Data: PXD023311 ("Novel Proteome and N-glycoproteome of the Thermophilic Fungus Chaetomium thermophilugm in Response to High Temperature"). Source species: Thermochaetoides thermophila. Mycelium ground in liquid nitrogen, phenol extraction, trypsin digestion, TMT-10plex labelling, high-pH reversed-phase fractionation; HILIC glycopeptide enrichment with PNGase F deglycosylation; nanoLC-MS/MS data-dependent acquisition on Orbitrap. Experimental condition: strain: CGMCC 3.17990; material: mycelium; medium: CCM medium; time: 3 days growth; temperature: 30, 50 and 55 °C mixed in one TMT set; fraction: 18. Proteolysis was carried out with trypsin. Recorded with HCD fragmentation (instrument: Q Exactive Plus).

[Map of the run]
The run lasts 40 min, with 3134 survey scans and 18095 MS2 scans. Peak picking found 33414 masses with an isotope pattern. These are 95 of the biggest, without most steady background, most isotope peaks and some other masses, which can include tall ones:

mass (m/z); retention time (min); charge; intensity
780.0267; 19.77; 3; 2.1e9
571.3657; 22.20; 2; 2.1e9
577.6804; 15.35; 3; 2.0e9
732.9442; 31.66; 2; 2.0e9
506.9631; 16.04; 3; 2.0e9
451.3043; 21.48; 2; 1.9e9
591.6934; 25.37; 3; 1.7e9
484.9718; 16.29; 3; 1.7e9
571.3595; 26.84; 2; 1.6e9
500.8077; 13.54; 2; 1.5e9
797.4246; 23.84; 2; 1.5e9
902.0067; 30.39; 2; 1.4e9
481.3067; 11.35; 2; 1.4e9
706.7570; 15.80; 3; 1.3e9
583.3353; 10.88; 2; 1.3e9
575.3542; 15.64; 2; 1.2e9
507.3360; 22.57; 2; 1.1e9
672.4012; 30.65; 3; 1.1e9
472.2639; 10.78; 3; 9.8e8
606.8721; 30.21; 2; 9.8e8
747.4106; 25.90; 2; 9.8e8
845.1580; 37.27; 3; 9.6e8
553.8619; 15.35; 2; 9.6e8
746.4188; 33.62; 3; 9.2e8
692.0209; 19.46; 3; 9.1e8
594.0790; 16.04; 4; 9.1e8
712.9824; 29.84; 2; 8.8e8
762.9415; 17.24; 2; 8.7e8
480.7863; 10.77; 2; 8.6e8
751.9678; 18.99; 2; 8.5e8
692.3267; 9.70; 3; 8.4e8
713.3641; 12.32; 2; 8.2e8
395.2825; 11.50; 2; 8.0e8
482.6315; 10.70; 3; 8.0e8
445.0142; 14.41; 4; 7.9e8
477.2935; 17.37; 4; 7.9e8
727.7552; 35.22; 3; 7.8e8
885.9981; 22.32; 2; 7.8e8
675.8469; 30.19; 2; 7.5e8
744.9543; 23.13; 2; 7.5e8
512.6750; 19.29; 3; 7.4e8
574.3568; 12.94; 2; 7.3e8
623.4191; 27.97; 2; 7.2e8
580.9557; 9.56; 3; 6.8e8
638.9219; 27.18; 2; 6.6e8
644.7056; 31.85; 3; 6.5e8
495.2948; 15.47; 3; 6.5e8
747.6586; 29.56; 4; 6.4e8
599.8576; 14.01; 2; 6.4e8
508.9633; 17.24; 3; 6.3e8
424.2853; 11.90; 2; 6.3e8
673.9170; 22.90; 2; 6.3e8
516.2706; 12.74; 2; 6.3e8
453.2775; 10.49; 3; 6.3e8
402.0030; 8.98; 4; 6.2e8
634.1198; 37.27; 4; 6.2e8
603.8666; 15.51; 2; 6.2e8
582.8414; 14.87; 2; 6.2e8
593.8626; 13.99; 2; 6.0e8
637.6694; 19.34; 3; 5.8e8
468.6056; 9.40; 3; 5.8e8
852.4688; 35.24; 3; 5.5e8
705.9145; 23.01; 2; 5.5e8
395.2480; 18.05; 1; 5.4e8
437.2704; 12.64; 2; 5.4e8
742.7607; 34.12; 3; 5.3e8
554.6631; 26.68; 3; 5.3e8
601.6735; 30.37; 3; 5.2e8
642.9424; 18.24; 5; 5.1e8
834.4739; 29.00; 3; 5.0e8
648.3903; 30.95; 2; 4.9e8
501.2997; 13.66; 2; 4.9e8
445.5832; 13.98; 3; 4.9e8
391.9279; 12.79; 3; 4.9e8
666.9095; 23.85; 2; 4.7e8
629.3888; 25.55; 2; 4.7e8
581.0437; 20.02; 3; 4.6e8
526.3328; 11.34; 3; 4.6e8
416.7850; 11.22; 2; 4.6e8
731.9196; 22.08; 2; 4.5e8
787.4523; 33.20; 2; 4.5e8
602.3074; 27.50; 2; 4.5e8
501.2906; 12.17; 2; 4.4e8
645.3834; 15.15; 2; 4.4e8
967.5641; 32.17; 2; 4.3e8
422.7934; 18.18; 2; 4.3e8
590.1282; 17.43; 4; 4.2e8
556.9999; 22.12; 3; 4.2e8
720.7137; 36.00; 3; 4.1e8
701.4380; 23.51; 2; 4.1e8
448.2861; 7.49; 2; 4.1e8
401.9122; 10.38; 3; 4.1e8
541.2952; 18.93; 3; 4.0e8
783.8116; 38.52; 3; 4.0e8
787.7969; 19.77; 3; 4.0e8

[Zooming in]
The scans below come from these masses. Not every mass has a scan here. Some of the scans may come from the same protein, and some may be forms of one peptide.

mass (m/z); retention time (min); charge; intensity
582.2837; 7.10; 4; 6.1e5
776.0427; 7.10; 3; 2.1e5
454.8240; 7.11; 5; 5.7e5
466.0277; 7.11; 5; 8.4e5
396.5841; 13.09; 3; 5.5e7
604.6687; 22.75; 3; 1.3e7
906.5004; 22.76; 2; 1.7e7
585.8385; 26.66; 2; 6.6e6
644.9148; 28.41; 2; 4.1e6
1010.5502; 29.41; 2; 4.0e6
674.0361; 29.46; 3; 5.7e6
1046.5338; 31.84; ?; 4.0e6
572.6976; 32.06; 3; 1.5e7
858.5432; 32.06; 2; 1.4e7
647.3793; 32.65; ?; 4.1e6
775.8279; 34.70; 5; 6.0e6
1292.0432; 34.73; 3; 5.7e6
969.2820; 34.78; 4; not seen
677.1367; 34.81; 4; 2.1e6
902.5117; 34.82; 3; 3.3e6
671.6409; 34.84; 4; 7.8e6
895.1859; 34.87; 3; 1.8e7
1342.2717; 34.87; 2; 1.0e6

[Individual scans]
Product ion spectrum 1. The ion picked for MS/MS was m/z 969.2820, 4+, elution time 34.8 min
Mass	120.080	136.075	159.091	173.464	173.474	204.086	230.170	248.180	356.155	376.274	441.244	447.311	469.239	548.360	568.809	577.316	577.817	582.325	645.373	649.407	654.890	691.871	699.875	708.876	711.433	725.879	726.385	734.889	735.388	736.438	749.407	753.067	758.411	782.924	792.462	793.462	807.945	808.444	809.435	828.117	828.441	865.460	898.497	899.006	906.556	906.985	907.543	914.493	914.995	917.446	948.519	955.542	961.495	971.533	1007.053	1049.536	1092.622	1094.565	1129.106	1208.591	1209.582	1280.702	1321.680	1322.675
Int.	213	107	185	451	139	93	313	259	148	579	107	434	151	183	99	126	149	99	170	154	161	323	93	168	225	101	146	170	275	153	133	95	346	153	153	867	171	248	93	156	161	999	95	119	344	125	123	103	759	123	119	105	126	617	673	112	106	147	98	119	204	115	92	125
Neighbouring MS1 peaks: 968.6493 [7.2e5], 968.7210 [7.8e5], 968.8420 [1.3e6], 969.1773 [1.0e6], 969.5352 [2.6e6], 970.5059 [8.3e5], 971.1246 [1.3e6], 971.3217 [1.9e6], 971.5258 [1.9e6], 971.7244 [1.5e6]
Best candidate: (tmt)-K(tmt)ASYSNYGSVVDVLAPGSNILSTWIGSTTAK(tmt)
Confidence: high
Source protein: Alkaline protease-like protein (CTHT_0040330, G0S9Y5, Chaetomium thermophilum)
Ion assignments:
136.075: immonium Y
159.091: immonium W
230.170: tag ion
356.155: internal PGSN
376.274: y1
447.311: y2
469.239: internal PGSNI
548.360: y3
582.325: internal PGSNIL
649.407: y4
699.875: b9-H2O 2+
708.876: b9 2+
736.438: y5
749.407: b10-H2O 2+
758.411: b10 2+
793.462: y6
807.945: b11 2+
808.444: b11 2+ iso1
865.460: b12 2+
914.995: b13 2+
971.533: b14 2+
1007.053: b15 2+
1092.622: y8
1280.702: y10

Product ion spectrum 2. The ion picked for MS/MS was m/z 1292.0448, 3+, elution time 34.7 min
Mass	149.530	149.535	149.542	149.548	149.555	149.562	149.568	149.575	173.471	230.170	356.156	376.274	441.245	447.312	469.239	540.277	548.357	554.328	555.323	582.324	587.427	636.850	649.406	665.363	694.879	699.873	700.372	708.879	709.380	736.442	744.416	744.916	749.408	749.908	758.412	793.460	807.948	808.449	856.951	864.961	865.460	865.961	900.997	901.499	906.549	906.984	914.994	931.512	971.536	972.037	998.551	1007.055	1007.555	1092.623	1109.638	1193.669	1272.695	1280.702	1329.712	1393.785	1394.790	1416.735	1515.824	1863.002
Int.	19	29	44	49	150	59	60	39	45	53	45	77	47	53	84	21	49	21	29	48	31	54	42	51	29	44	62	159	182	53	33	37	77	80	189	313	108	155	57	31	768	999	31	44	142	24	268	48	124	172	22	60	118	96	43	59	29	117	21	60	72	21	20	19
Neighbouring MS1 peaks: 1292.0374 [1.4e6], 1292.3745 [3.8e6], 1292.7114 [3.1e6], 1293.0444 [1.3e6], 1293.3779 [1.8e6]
Same neutral mass as scan 1, at another charge and at about the same time. Recurring here: scan 1's y1, y2, y3, y4, y5, y6, y8 and y10.
Best candidate: (tmt)-K(tmt)ASYSNYGSVVDVLAPGSNILSTWIGSTTAK(tmt)
Confidence: high
Source protein: Alkaline protease-like protein (CTHT_0040330, G0S9Y5, Chaetomium thermophilum)
Ion assignments:
230.170: tag ion
356.156: internal PGSN
376.274: y1
447.312: y2
469.239: internal PGSNI
548.357: y3
555.323: b6 2+
582.324: internal PGSNIL
587.427: b1
636.850: b7 2+
649.406: y4
665.363: b8 2+
699.873: b9-H2O 2+
700.372: b9-H2O 2+ iso1
708.879: b9 2+
709.380: b9 2+ iso1
736.442: y5
749.408: b10-H2O 2+
749.908: b10-H2O 2+ iso1
758.412: b10 2+
793.460: y6
807.948: b11 2+
808.449: b11 2+ iso1
856.951: b12-NH3 2+
865.460: b12 2+
865.961: b12 2+ iso1
906.549: y7
914.994: b13 2+
931.512: y16 2+
971.536: b14 2+
972.037: b14 2+ iso1
1007.055: b15 2+
1007.555: b15 2+ iso1
1092.623: y8
1109.638: b6
1193.669: y9
1272.695: b7
1280.702: y10
1329.712: b8
1393.785: y11
1394.790: y11 iso1
1515.824: b10

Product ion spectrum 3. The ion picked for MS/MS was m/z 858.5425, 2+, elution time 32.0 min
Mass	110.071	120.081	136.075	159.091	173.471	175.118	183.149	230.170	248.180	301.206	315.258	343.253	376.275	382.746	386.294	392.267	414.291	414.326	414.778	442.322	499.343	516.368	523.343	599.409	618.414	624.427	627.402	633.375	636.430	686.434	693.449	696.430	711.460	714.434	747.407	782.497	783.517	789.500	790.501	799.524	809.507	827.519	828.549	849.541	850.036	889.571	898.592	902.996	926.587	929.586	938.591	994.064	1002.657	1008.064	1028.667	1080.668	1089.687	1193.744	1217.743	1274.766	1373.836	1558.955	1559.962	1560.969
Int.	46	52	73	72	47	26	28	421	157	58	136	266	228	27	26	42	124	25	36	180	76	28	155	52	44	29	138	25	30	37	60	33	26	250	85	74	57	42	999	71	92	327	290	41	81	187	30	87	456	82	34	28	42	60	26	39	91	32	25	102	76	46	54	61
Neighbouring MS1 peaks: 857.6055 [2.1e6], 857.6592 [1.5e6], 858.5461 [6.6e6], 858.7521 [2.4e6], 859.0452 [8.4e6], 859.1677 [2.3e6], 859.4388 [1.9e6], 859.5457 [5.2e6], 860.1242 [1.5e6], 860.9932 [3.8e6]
Best candidate: (tmt)-IVGQSIVPGIFK(tmt)
Confidence: high
Source protein: Clustered mitochondria protein homolog (CLU1, G0S6Y4, Chaetomium thermophilum)
Ion assignments:
120.081: immonium F
230.170: tag ion
315.258: a1
343.253: b1
376.275: y1
414.326: a2
442.322: b2
499.343: b3
523.343: y2
599.409: a4
618.414: y3-H2O
627.402: b4
636.430: y3
686.434: a5
693.449: y4
696.430: b5-H2O
714.434: b5
790.501: y5
799.524: a6
809.507: b6-H2O
827.519: b6
849.541: precursor-H2O 2+
850.036: precursor-NH3 2+
889.571: y6
898.592: a7
926.587: b7
1002.657: y7
1080.668: b9
1089.687: y8
1193.744: b10
1217.743: y9
1274.766: y10
1373.836: y11

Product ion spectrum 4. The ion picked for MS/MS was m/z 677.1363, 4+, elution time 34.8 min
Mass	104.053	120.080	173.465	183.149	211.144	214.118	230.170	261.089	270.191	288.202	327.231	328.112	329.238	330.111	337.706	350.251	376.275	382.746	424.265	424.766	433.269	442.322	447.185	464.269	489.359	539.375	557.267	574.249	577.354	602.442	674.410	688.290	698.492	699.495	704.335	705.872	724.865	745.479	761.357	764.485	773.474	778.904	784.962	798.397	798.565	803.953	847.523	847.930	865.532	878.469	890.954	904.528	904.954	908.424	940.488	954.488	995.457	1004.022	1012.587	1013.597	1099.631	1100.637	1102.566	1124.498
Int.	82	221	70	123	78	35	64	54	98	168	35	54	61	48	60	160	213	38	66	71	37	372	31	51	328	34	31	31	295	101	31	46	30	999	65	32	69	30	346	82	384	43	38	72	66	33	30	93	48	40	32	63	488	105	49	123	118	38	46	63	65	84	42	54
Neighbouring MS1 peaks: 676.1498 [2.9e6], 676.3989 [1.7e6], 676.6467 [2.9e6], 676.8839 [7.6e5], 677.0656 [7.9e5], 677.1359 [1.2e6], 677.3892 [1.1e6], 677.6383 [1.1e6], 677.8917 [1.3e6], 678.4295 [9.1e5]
Best candidate: (tmt)-VLPPQTFSPDDFVNVVPIIK(tmt) with a sodium ion in place of a proton (+21.982 Da) (unlocalised)
Confidence: fairly high
Source protein: Clustered mitochondria protein homolog (CLU1, G0S6Y4, Chaetomium thermophilum)
Ion assignments:
120.080: immonium F
183.149: internal LP-CO
211.144: internal LP
214.118: internal VN
230.170: tag ion
329.238: b1
350.251: y4 2+
376.275: y1
442.322: b2
489.359: y2
539.375: b3
602.442: y3
699.495: y4
764.485: b5
798.565: y5
803.953: y12 2+
847.523: b6-H2O
865.532: b6
1099.631: b8
1100.637: b8 iso1

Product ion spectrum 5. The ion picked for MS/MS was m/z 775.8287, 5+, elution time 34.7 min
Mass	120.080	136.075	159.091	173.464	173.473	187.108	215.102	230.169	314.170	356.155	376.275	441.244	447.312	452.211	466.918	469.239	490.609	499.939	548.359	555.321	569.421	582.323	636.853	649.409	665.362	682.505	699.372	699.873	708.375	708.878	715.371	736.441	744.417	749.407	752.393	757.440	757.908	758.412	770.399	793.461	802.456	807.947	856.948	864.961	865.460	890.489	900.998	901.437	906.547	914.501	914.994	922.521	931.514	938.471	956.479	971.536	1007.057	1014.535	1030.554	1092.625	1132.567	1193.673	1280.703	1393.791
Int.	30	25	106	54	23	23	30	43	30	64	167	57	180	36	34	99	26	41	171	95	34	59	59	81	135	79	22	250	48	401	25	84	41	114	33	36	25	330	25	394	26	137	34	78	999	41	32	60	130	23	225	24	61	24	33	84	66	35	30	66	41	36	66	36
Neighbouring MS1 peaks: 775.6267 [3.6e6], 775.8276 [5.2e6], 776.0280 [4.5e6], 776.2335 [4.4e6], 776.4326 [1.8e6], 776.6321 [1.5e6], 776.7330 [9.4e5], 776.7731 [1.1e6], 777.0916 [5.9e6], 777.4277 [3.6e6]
Best candidate: (tmt)-K(tmt)ASYSNYGSVVDVLAPGSNILSTWIGSTTAK(tmt) at M+1
Confidence: high
Source protein: Alkaline protease-like protein (CTHT_0040330, G0S9Y5, Chaetomium thermophilum)
Ion assignments:
136.075: immonium Y
159.091: immonium W
187.108: internal SV
215.102: internal VD
230.169: tag ion
314.170: internal VVD
356.155: internal PGSN
376.275: y1
447.312: y2
469.239: internal PGSNI
548.359: y3
555.321: b6 2+
582.323: internal PGSNIL
636.853: b7 2+
649.409: y4
665.362: b8 2+
699.873: b9-H2O 2+
708.878: b9 2+
736.441: y5
749.407: b10-H2O 2+
758.412: b10 2+
793.461: y6
807.947: b11 2+
856.948: b12-NH3 2+
865.460: b12 2+
906.547: y7
914.994: b13 2+
931.514: y16 2+
971.536: b14 2+
1007.057: b15 2+
1092.625: y8
1193.673: y9
1280.703: y10
1393.791: y11

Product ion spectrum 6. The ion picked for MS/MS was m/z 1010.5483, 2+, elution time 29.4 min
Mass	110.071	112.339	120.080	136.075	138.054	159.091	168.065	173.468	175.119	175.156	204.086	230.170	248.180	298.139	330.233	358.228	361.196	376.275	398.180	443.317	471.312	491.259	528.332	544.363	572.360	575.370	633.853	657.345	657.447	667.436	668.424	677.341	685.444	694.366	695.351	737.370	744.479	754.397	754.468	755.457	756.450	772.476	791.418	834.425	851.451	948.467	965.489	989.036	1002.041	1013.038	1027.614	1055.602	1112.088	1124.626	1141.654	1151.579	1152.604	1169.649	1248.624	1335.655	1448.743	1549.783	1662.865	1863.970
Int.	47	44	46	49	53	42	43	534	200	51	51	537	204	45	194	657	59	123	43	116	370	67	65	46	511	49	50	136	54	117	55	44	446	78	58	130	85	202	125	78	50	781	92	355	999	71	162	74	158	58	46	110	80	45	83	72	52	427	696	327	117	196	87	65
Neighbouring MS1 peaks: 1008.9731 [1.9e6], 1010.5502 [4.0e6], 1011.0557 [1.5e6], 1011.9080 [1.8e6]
Best candidate: (tmt)-QITLSPWNPPPAQWR
Confidence: high
Source protein: Clustered mitochondria protein homolog (CLU1, G0S6Y4, Chaetomium thermophilum)
Ion assignments:
159.091: immonium W
175.119: y1
230.170: tag ion
330.233: a1
358.228: b1
361.196: y2
398.180: internal PWN
443.317: a2
471.312: b2
491.259: internal PPPAQ
544.363: a3
572.360: b3
657.345: y5
657.447: a4
667.436: b4-H2O
677.341: internal PPPAQW
685.444: b4
737.370: y6-NH3
744.479: a5
754.397: y6
754.468: b5-H2O
772.476: b5
834.425: y7-NH3
851.451: y7
948.467: y8-NH3
965.489: y8
1002.041: precursor-NH3 2+
1027.614: a7
1055.602: b7
1141.654: a8
1151.579: y9
1169.649: b8
1248.624: y10
1335.655: y11
1448.743: y12
1549.783: y13
1662.865: y14

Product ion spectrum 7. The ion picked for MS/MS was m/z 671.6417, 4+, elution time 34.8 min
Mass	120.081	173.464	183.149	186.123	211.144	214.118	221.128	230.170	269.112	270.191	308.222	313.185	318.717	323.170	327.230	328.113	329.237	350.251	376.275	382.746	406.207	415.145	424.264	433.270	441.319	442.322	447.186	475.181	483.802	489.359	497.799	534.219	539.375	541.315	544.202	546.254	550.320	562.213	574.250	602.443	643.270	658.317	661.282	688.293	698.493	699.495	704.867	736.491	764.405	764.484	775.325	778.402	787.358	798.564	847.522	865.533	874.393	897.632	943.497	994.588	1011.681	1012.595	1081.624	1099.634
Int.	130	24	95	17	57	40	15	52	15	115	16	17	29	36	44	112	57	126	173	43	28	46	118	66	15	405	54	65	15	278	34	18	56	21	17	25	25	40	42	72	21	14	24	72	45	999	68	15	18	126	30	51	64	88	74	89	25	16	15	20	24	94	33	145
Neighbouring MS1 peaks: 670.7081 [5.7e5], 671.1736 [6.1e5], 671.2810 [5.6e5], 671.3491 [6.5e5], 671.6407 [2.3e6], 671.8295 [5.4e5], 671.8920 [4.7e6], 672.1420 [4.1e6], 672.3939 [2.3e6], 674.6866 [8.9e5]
Compared with scan 4, this peptide measures about 21.98 Da lighter. The peaks in common include that scan's b6, b8, y1, y2, y3, y4, y4 2+ and y5.
Best candidate: (tmt)-VLPPQTFSPDDFVNVVPIIK(tmt)
Confidence: high
Source protein: Clustered mitochondria protein homolog (CLU1, G0S6Y4, Chaetomium thermophilum)
Ion assignments:
120.081: immonium F
183.149: internal LP-CO
186.123: internal VN-CO
211.144: internal LP
214.118: internal VN
230.170: tag ion
313.185: internal VNV
323.170: internal PPQ
328.113: internal PDD
329.237: b1
350.251: y4 2+
376.275: y1
415.145: internal SPDD
442.322: b2
447.186: internal FSPD
475.181: internal PDDF
489.359: y2
539.375: b3
574.250: internal PDDFV
602.443: y3
658.317: internal PPQTFS
688.293: internal PDDFVN
699.495: y4
736.491: a5
764.484: b5
798.564: y5
847.522: b6-H2O
865.533: b6
897.632: y6
994.588: b7-H2O
1011.681: y7
1012.595: b7
1081.624: b8-H2O
1099.634: b8

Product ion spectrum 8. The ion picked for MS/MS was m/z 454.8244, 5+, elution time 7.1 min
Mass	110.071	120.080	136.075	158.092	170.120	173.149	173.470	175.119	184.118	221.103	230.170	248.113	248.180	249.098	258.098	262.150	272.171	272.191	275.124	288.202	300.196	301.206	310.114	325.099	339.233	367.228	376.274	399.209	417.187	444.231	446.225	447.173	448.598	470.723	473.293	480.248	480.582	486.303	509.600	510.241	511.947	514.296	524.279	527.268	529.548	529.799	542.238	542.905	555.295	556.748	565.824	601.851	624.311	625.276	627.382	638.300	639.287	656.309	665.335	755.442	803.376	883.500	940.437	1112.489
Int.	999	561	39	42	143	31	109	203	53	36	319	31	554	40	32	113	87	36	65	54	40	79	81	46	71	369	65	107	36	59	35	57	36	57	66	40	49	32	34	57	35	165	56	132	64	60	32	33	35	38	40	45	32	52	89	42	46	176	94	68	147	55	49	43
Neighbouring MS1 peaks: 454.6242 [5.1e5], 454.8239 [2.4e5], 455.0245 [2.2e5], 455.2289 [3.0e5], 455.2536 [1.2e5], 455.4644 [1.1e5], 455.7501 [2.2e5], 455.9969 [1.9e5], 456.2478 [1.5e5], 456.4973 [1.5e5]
Best candidate: (tmt)-HFLQQHHGDHFEQHSR at M+1
Confidence: high
Source protein: Phosphotransferase (CTHT_0014980, G0S1V6, Chaetomium thermophilum)
Ion assignments:
110.071: immonium H
120.080: immonium F
158.092: y1-NH3
175.119: y1
184.118: b1 2+
230.170: tag ion
262.150: y2
275.124: internal HH
310.114: internal HGD
339.233: a1
367.228: b1
399.209: y3
417.187: y10 3+
447.173: internal HHGD
470.723: y7 2+
486.303: a2
510.241: y4-NH3
514.296: b2
527.268: y4
542.238: internal HFEQ
556.748: y9 2+
624.311: b13 3+
625.276: y10 2+
627.382: b3
638.300: y5-H2O
639.287: y5-NH3
656.309: y5
665.335: b9 2+
755.442: b4
803.376: y6
883.500: b5
940.437: y7
1112.489: y9

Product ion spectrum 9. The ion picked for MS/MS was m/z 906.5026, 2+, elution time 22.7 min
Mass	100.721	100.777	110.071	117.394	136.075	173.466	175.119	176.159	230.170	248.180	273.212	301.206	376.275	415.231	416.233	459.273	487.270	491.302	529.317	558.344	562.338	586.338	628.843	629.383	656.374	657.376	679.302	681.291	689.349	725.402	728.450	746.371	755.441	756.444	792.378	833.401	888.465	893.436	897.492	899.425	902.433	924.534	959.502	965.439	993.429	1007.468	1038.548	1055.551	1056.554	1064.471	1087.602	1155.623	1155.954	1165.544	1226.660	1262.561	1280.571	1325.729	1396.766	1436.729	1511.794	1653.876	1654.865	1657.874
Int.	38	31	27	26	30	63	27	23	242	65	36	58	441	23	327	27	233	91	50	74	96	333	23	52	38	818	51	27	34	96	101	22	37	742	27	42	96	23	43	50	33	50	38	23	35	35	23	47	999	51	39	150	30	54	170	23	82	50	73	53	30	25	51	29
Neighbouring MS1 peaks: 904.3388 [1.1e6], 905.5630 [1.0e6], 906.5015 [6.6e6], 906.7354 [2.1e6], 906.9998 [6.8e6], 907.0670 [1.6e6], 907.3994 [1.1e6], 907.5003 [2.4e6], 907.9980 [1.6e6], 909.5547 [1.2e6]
Best candidate: (tmt)-ADAVAVPAYYADK(tmt)
Confidence: high
Source protein: 4-nitrophenylphosphatase (CTHT_0025390, G0S5Y7, Chaetomium thermophilum)
Ion assignments:
136.075: immonium Y
230.170: tag ion
273.212: a1
301.206: b1
376.275: y1
416.233: b2
459.273: a3
487.270: b3
491.302: y2
558.344: a4
562.338: y3
586.338: b4
629.383: a5
657.376: b5
681.291: internal PAYYAD
725.402: y4
728.450: a6
756.444: b6
888.465: y5
897.492: precursor-H2O 2+
924.534: b8
959.502: y6
1038.548: y7-H2O
1056.554: y7
1087.602: b9
1155.623: y8
1226.660: y9
1325.729: y10
1396.766: y11
1436.729: b12
1511.794: y12

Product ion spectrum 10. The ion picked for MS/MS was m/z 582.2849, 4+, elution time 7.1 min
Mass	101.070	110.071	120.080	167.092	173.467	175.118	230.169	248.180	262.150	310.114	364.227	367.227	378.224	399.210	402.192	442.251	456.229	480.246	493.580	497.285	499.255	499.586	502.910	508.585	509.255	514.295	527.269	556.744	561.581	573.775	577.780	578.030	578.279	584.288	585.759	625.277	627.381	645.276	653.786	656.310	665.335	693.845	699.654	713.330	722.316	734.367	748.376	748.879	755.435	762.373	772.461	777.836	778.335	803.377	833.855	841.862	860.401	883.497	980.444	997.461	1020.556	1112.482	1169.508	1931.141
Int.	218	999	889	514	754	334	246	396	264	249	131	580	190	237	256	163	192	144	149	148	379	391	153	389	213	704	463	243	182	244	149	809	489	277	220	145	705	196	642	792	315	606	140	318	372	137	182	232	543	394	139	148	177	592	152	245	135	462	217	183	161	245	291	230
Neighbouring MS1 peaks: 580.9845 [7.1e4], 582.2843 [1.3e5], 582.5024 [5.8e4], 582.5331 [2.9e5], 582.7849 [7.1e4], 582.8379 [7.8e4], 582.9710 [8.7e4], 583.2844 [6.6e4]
Best candidate: (tmt)-HFLQQHHGDH(cam)FEQHSR
Confidence: medium
Source protein: Phosphotransferase (CTHT_0014980, G0S1V6, Chaetomium thermophilum), if the peptide is right
Ion assignments:
101.070: immonium Q
110.071: immonium H
120.080: immonium F
175.118: y1
230.169: tag ion
262.150: y2
310.114: internal DH(cam)
367.227: b1
378.224: b4 2+
399.210: y3
402.192: y6 2+
442.251: b5 2+
508.585: b10 3+
509.255: y4-H2O
514.295: b2
527.269: y4
556.744: y8 2+
577.780: precursor-H2O 4+
578.030: precursor-NH3 4+
578.279: precursor-NH3 4+ iso1
627.381: b3
645.276: y10-NH3 2+
653.786: y10 2+
656.310: y5
665.335: b9 2+
722.316: y11 2+
755.435: b4
762.373: b10 2+
777.836: y12-NH3 2+
778.335: y12-NH3 2+ iso1
803.377: y6
841.862: y13-NH3 2+
883.497: b5
980.444: y15 2+
997.461: y7
1020.556: b6
1112.482: y8
1169.508: y9

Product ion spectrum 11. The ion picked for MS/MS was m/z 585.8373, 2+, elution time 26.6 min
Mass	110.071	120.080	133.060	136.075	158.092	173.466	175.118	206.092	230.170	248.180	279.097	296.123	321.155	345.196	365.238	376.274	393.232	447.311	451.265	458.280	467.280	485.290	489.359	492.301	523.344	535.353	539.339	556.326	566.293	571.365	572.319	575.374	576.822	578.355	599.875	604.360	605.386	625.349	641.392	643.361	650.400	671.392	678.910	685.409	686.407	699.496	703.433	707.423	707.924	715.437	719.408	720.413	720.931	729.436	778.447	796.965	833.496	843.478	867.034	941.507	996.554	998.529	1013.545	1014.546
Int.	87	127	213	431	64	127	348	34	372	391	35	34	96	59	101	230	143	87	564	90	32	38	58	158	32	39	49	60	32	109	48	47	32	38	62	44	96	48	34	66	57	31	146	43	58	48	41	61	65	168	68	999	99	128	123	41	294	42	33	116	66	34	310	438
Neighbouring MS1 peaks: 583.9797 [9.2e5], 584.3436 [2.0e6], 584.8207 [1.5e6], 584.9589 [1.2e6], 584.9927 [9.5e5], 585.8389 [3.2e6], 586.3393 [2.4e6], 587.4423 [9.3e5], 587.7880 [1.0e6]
Best candidate: (tmt)-YVLDLYR
Confidence: high
Source protein: Clustered mitochondria protein homolog (CLU1, G0S6Y4, Chaetomium thermophilum)
Ion assignments:
136.075: immonium Y
158.092: y1-NH3
175.118: y1
230.170: tag ion
321.155: y2-NH3
365.238: a1
393.232: b1
451.265: y3
492.301: b2
566.293: y4
605.386: b3
720.413: b4
778.447: y6
833.496: b5
996.554: b6

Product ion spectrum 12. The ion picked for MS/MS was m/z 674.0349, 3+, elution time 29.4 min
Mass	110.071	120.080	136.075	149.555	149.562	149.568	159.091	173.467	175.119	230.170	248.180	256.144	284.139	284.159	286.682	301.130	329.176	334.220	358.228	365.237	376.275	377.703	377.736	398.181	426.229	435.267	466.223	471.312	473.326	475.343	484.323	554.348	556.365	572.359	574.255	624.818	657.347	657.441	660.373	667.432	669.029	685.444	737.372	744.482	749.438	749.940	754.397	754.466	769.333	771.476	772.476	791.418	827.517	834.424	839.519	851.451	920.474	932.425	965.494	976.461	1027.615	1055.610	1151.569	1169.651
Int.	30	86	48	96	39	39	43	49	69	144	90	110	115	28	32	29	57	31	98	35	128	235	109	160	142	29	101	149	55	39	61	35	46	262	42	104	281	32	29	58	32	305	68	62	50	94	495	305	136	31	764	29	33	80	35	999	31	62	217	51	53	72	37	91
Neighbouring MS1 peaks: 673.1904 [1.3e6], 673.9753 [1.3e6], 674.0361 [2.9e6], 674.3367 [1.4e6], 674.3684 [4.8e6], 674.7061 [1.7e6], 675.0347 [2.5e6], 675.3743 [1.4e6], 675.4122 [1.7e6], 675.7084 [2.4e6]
The same neutral mass as scan 6, in a different charge state and at about the same time. Shared peaks include scan 6's b7, b8, y1, y5, y6, y7, y8 and y9.
Best candidate: (tmt)-QITLSPWNPPPAQWR
Confidence: high
Source protein: Clustered mitochondria protein homolog (CLU1, G0S6Y4, Chaetomium thermophilum)
Ion assignments:
159.091: immonium W
175.119: y1
230.170: tag ion
256.144: internal PW-CO
284.139: internal PW
301.130: internal WN
329.176: y5 2+
358.228: b1
377.703: y6 2+
398.181: internal PWN
426.229: y7 2+
471.312: b2
554.348: b3-H2O
572.359: b3
624.818: y10 2+
657.347: y5
667.432: b4-H2O
685.444: b4
737.372: y6-NH3
744.482: a5
754.397: y6
754.466: b5-H2O
772.476: b5
834.424: y7-NH3
851.451: y7
965.494: y8
1027.615: a7
1055.610: b7
1151.569: y9
1169.651: b8

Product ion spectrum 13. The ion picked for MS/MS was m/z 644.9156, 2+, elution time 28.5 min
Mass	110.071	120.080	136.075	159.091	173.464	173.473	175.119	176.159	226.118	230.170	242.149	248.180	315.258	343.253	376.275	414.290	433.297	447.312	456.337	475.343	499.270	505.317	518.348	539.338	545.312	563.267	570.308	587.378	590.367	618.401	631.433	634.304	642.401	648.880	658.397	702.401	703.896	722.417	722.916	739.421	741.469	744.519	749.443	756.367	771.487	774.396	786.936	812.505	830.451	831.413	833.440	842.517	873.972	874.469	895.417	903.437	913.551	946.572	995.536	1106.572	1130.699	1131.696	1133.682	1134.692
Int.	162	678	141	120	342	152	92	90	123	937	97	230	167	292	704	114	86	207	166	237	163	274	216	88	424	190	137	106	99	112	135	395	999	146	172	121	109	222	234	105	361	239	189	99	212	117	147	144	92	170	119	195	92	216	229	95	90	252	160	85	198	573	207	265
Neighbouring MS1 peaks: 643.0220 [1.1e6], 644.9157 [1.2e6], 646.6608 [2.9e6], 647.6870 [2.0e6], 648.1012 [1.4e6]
Best candidate: (tmt)-LSDLLAAK(tmt)
Confidence: high
Source protein: 4-nitrophenylphosphatase (CTHT_0025390, G0S5Y7, Chaetomium thermophilum)
Ion assignments:
230.170: tag ion
315.258: a1
343.253: b1
376.275: y1
447.312: y2
518.348: y3
545.312: b3
631.433: y4
658.397: b4
744.519: y5
771.487: b5
842.517: b6
913.551: b7
946.572: y7

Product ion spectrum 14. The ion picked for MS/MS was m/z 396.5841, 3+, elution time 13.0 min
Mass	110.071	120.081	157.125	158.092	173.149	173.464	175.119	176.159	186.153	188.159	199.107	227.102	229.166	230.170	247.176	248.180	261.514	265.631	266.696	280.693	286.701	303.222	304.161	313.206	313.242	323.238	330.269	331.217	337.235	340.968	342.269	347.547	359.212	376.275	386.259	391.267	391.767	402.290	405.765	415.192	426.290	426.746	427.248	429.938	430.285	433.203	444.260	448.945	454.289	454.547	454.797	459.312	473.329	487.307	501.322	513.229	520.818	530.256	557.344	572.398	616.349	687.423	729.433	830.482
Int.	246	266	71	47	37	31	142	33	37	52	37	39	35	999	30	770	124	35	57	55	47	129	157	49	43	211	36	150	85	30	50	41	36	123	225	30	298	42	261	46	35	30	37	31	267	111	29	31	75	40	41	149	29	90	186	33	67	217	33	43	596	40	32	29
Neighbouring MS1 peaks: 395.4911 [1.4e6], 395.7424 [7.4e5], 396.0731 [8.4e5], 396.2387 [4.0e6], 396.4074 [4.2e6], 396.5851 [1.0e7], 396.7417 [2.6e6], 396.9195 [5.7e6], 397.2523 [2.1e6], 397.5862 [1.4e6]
Best candidate: (tmt)-SALVSAVRR
Confidence: very low
Source protein: Uncharacterized protein (CTHT_0050150, G0SBG1, Chaetomium thermophilum), if the peptide is right
Ion assignments:
158.092: y1-NH3
175.119: y1
230.170: tag ion
313.206: y2-H2O
331.217: y2
430.285: y3
473.329: a3
501.322: b3
687.423: b5

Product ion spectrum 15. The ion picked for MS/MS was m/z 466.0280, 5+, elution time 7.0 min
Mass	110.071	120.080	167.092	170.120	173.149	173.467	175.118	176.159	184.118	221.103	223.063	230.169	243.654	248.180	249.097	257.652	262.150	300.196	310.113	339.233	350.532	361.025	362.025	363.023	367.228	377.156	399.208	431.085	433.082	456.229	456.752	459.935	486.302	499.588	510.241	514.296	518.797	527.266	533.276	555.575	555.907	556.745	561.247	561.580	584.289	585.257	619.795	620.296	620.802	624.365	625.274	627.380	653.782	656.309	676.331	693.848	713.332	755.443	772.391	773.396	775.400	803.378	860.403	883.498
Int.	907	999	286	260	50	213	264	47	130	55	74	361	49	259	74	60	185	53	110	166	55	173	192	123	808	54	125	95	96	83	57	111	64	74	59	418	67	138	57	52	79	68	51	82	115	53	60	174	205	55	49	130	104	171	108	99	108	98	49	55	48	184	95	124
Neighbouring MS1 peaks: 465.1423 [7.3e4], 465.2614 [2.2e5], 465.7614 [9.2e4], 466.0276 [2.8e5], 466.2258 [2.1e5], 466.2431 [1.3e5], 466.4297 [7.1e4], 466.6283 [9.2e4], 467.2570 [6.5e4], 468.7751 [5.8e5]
Best candidate: (tmt)-HFLQQH(cam)HGDHFEQHSR
Confidence: very low
Not ruled out: (tmt)-HFLQQHHGDH(cam)FEQHSR [very low]; (tmt)-HFLQQHHGD(cam)HFEQHSR [very low]; (tmt)-HFLQQHH(cam)GDHFEQHSR [very low]
Source protein: Phosphotransferase (CTHT_0014980, G0S1V6, Chaetomium thermophilum), if the peptide is right
Ion assignments, assuming the first:
110.071: immonium H
120.080: immonium F
175.118: y1
184.118: b1 2+
230.169: tag ion
257.652: b2 2+
262.150: y2
310.113: internal HGD
339.233: a1
367.228: b1
399.208: y3
486.302: a2
510.241: y4-NH3
514.296: b2
527.266: y4
556.745: y9 2+
625.274: y10 2+
627.380: b3
656.309: y5
693.848: b9 2+
755.443: b4
803.378: y6
883.498: b5

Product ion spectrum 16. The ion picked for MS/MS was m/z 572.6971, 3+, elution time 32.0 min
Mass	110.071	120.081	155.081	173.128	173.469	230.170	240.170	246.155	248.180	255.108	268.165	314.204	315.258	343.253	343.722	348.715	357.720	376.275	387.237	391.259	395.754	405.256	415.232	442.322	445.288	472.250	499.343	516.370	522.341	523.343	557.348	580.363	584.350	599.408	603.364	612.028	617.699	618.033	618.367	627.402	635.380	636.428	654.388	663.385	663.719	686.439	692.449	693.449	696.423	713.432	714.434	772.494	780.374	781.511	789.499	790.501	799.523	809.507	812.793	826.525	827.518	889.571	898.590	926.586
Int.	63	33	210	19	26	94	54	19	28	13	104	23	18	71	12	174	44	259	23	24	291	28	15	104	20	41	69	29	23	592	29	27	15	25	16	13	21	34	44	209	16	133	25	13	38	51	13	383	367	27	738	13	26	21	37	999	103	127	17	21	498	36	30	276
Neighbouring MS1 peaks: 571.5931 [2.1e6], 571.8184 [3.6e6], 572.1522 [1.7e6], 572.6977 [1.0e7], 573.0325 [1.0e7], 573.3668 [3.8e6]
The same neutral mass as scan 3, in a different charge state and at about the same time. The peaks in common include scan 3's b6, b7, y1, y2, y3, y4, y5 and y6.
Best candidate: (tmt)-IVGQSIVPGIFK(tmt)
Confidence: high
Source protein: Clustered mitochondria protein homolog (CLU1, G0S6Y4, Chaetomium thermophilum)
Ion assignments:
120.081: immonium F
155.081: internal PG
230.170: tag ion
268.165: internal PGI
315.258: a1
343.253: b1
376.275: y1
387.237: y5-NH3 2+
395.754: y5 2+
415.232: internal PGIF
442.322: b2
445.288: y6 2+
499.343: b3
523.343: y2
599.408: a4
627.402: b4
636.428: y3
686.439: a5
693.449: y4
696.423: b5-H2O
714.434: b5
790.501: y5
799.523: a6
809.507: b6-H2O
827.518: b6
889.571: y6
898.590: a7
926.586: b7

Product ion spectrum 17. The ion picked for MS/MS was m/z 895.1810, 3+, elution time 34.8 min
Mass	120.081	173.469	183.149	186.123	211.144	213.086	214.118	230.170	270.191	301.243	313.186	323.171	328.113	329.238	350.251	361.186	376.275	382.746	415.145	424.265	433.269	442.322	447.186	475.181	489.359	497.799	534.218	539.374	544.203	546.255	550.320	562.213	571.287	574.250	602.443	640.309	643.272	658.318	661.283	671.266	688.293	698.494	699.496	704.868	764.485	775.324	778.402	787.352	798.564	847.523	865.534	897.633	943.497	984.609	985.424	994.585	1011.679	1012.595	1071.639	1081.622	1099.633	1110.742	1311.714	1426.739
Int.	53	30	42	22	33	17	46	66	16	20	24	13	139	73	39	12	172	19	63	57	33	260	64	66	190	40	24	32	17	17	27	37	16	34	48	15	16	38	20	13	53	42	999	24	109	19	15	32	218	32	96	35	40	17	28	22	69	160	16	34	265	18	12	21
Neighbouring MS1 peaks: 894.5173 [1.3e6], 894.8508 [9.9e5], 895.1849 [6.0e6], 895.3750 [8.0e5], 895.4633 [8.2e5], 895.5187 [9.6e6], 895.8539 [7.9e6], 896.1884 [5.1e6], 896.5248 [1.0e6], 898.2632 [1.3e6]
Same neutral mass as scan 7, at another charge and at about the same time. Shared peaks include that scan's y1, y2, y3, y4, y4 2+, y5, y6 and y7.
Best candidate: (tmt)-VLPPQTFSPDDFVNVVPIIK(tmt)
Confidence: fairly high
Source protein: Clustered mitochondria protein homolog (CLU1, G0S6Y4, Chaetomium thermophilum)
Ion assignments:
120.081: immonium F
183.149: internal LP-CO
186.123: internal VN-CO
211.144: internal LP
213.086: internal PD
214.118: internal VN
230.170: tag ion
301.243: a1
313.186: internal VNV
323.171: internal PPQ
328.113: internal PDD
329.238: b1
350.251: y4 2+
361.186: internal FVN
376.275: y1
415.145: internal SPDD
442.322: b2
447.186: internal FSPD
475.181: internal PDDF
489.359: y2
539.374: b3
571.287: internal PPQTF
574.250: internal PDDFV
602.443: y3
658.318: internal PPQTFS
688.293: internal PDDFVN
699.496: y4
764.485: b5
798.564: y5
847.523: b6-H2O
865.534: b6
897.633: y6
984.609: a7
994.585: b7-H2O
1011.679: y7
1012.595: b7
1071.639: a8
1081.622: b8-H2O
1099.633: b8
1110.742: y8
1311.714: b10
1426.739: b11

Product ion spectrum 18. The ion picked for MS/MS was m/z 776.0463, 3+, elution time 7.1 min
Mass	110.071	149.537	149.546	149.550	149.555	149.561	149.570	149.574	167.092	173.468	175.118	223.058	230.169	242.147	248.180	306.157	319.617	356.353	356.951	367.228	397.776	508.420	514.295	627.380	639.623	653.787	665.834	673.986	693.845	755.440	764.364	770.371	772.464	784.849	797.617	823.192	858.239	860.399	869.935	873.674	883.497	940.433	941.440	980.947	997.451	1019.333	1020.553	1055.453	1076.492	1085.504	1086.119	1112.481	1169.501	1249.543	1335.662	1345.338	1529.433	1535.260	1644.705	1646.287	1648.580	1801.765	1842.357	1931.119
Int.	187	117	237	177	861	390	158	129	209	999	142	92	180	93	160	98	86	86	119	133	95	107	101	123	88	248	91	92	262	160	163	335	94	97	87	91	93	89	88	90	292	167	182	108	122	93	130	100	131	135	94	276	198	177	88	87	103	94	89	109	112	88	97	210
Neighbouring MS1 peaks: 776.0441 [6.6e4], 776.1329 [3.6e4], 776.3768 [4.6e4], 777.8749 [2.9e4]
Best candidate: (tmt)-HFLQQHH(cam)GDHFEQHSR
Confidence: very low
Not ruled out: (tmt)-HFLQQHHGDHFEQH(cam)SR [very low]; (tmt)-HFLQQHHGD(cam)HFEQHSR [very low]; (tmt)-HFLQQHHGDHFE(cam)QHSR [very low]
Source protein: Phosphotransferase (CTHT_0014980, G0S1V6, Chaetomium thermophilum), if the peptide is right
Ion assignments, assuming the first:
110.071: immonium H
175.118: y1
230.169: tag ion
367.228: b1
514.295: b2
627.380: b3
653.787: y10 2+
693.845: b9 2+
755.440: b4
770.371: precursor-NH3 3+
883.497: b5
940.433: y7
941.440: y7 iso1
1020.553: b6
1055.453: y8
1076.492: b15 2+
1112.481: y9

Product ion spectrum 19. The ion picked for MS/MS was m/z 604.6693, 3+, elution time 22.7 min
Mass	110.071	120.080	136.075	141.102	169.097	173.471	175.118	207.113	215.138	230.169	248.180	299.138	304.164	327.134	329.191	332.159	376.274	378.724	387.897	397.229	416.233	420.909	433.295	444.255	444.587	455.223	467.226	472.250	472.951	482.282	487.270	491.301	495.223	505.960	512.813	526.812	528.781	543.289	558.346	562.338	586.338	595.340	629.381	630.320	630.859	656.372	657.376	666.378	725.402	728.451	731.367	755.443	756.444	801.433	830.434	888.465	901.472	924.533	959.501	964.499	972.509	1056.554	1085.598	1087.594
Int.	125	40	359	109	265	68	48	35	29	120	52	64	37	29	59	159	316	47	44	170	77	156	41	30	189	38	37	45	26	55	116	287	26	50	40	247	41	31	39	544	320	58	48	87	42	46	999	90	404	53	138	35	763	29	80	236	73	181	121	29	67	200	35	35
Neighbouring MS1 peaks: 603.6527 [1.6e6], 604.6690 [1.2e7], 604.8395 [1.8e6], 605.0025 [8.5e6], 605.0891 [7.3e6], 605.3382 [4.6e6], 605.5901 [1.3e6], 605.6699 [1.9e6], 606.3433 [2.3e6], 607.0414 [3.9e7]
Same neutral mass as scan 9, at another charge and at about the same time. Shared peaks include that scan's b9, y1, y2, y3, y4, y5, y6 and y7.
Best candidate: (tmt)-ADAVAVPAYYADK(tmt)
Confidence: high
Source protein: 4-nitrophenylphosphatase (CTHT_0025390, G0S5Y7, Chaetomium thermophilum)
Ion assignments:
136.075: immonium Y
141.102: internal PA-CO
169.097: internal PA
230.169: tag ion
299.138: internal YY-CO
327.134: internal YY
332.159: internal PAY
376.274: y1
416.233: b2
487.270: b3
491.301: y2
495.223: internal PAYY
528.781: y7 2+
558.346: a4
562.338: y3
586.338: b4
629.381: a5
657.376: b5
725.402: y4
728.451: a6
756.444: b6
888.465: y5
924.533: b8
959.501: y6
1056.554: y7
1087.594: b9

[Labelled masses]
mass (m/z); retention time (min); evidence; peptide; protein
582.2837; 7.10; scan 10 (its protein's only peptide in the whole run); (tmt)-HFLQQHHGDH(cam)FEQHSR (uncertain); Phosphotransferase (G0S1V6), if the peptide is right (rests on one peptide)
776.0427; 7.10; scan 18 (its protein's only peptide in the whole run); (tmt)-HFLQQHH(cam)GDHFEQHSR (only a guess); Phosphotransferase (G0S1V6), if the peptide is right (rests on one peptide)
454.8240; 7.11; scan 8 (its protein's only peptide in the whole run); (tmt)-HFLQQHHGDHFEQHSR at M+1; Phosphotransferase (G0S1V6) (rests on one peptide)
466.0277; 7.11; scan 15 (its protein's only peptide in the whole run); (tmt)-HFLQQH(cam)HGDHFEQHSR (only a guess); Phosphotransferase (G0S1V6), if the peptide is right (rests on one peptide)
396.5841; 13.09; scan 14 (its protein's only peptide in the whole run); (tmt)-SALVSAVRR (only a guess); Uncharacterized protein (G0SBG1), if the peptide is right (rests on one peptide)
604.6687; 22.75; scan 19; (tmt)-ADAVAVPAYYADK(tmt); 4-nitrophenylphosphatase (G0S5Y7)
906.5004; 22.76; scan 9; (tmt)-ADAVAVPAYYADK(tmt); 4-nitrophenylphosphatase (G0S5Y7)
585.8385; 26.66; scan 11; (tmt)-YVLDLYR; CLU1
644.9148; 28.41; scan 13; (tmt)-LSDLLAAK(tmt); 4-nitrophenylphosphatase (G0S5Y7)
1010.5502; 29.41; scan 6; (tmt)-QITLSPWNPPPAQWR; CLU1
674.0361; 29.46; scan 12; (tmt)-QITLSPWNPPPAQWR; CLU1
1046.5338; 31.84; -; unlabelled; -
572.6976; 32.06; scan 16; (tmt)-IVGQSIVPGIFK(tmt); CLU1
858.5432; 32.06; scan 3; (tmt)-IVGQSIVPGIFK(tmt); CLU1
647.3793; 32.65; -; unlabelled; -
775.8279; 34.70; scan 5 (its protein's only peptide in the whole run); (tmt)-K(tmt)ASYSNYGSVVDVLAPGSNILSTWIGSTTAK(tmt) at M+1; Alkaline protease-like protein (G0S9Y5) (rests on one peptide)
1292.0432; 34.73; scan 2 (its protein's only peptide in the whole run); (tmt)-K(tmt)ASYSNYGSVVDVLAPGSNILSTWIGSTTAK(tmt); Alkaline protease-like protein (G0S9Y5) (rests on one peptide)
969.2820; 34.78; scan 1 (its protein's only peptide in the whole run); (tmt)-K(tmt)ASYSNYGSVVDVLAPGSNILSTWIGSTTAK(tmt); Alkaline protease-like protein (G0S9Y5) (rests on one peptide)
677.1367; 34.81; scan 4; (tmt)-VLPPQTFSPDDFVNVVPIIK(tmt), carrying a sodium ion in place of a proton (+21.982 Da) at an undetermined site; CLU1
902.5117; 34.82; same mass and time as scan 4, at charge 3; (tmt)-VLPPQTFSPDDFVNVVPIIK(tmt), carrying a sodium ion in place of a proton (+21.982 Da) at an undetermined site; CLU1
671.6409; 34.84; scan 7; (tmt)-VLPPQTFSPDDFVNVVPIIK(tmt); CLU1
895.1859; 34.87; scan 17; (tmt)-VLPPQTFSPDDFVNVVPIIK(tmt); CLU1
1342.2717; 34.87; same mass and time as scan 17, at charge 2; (tmt)-VLPPQTFSPDDFVNVVPIIK(tmt); CLU1

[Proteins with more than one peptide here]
- Scans 3, 4, 6, 7, 11, 12, 16 and 17: 4 peptides of Clustered mitochondria protein homolog (CLU1, G0S6Y4, Chaetomium thermophilum). These scans cover residues 193-207, 464-475, 546-552 and 927-946 of its 1276 residues.
- Scans 9, 13 and 19: 2 peptides of 4-nitrophenylphosphatase (CTHT_0025390, G0S5Y7, Chaetomium thermophilum). These scans cover residues 256-276 of its 277 residues.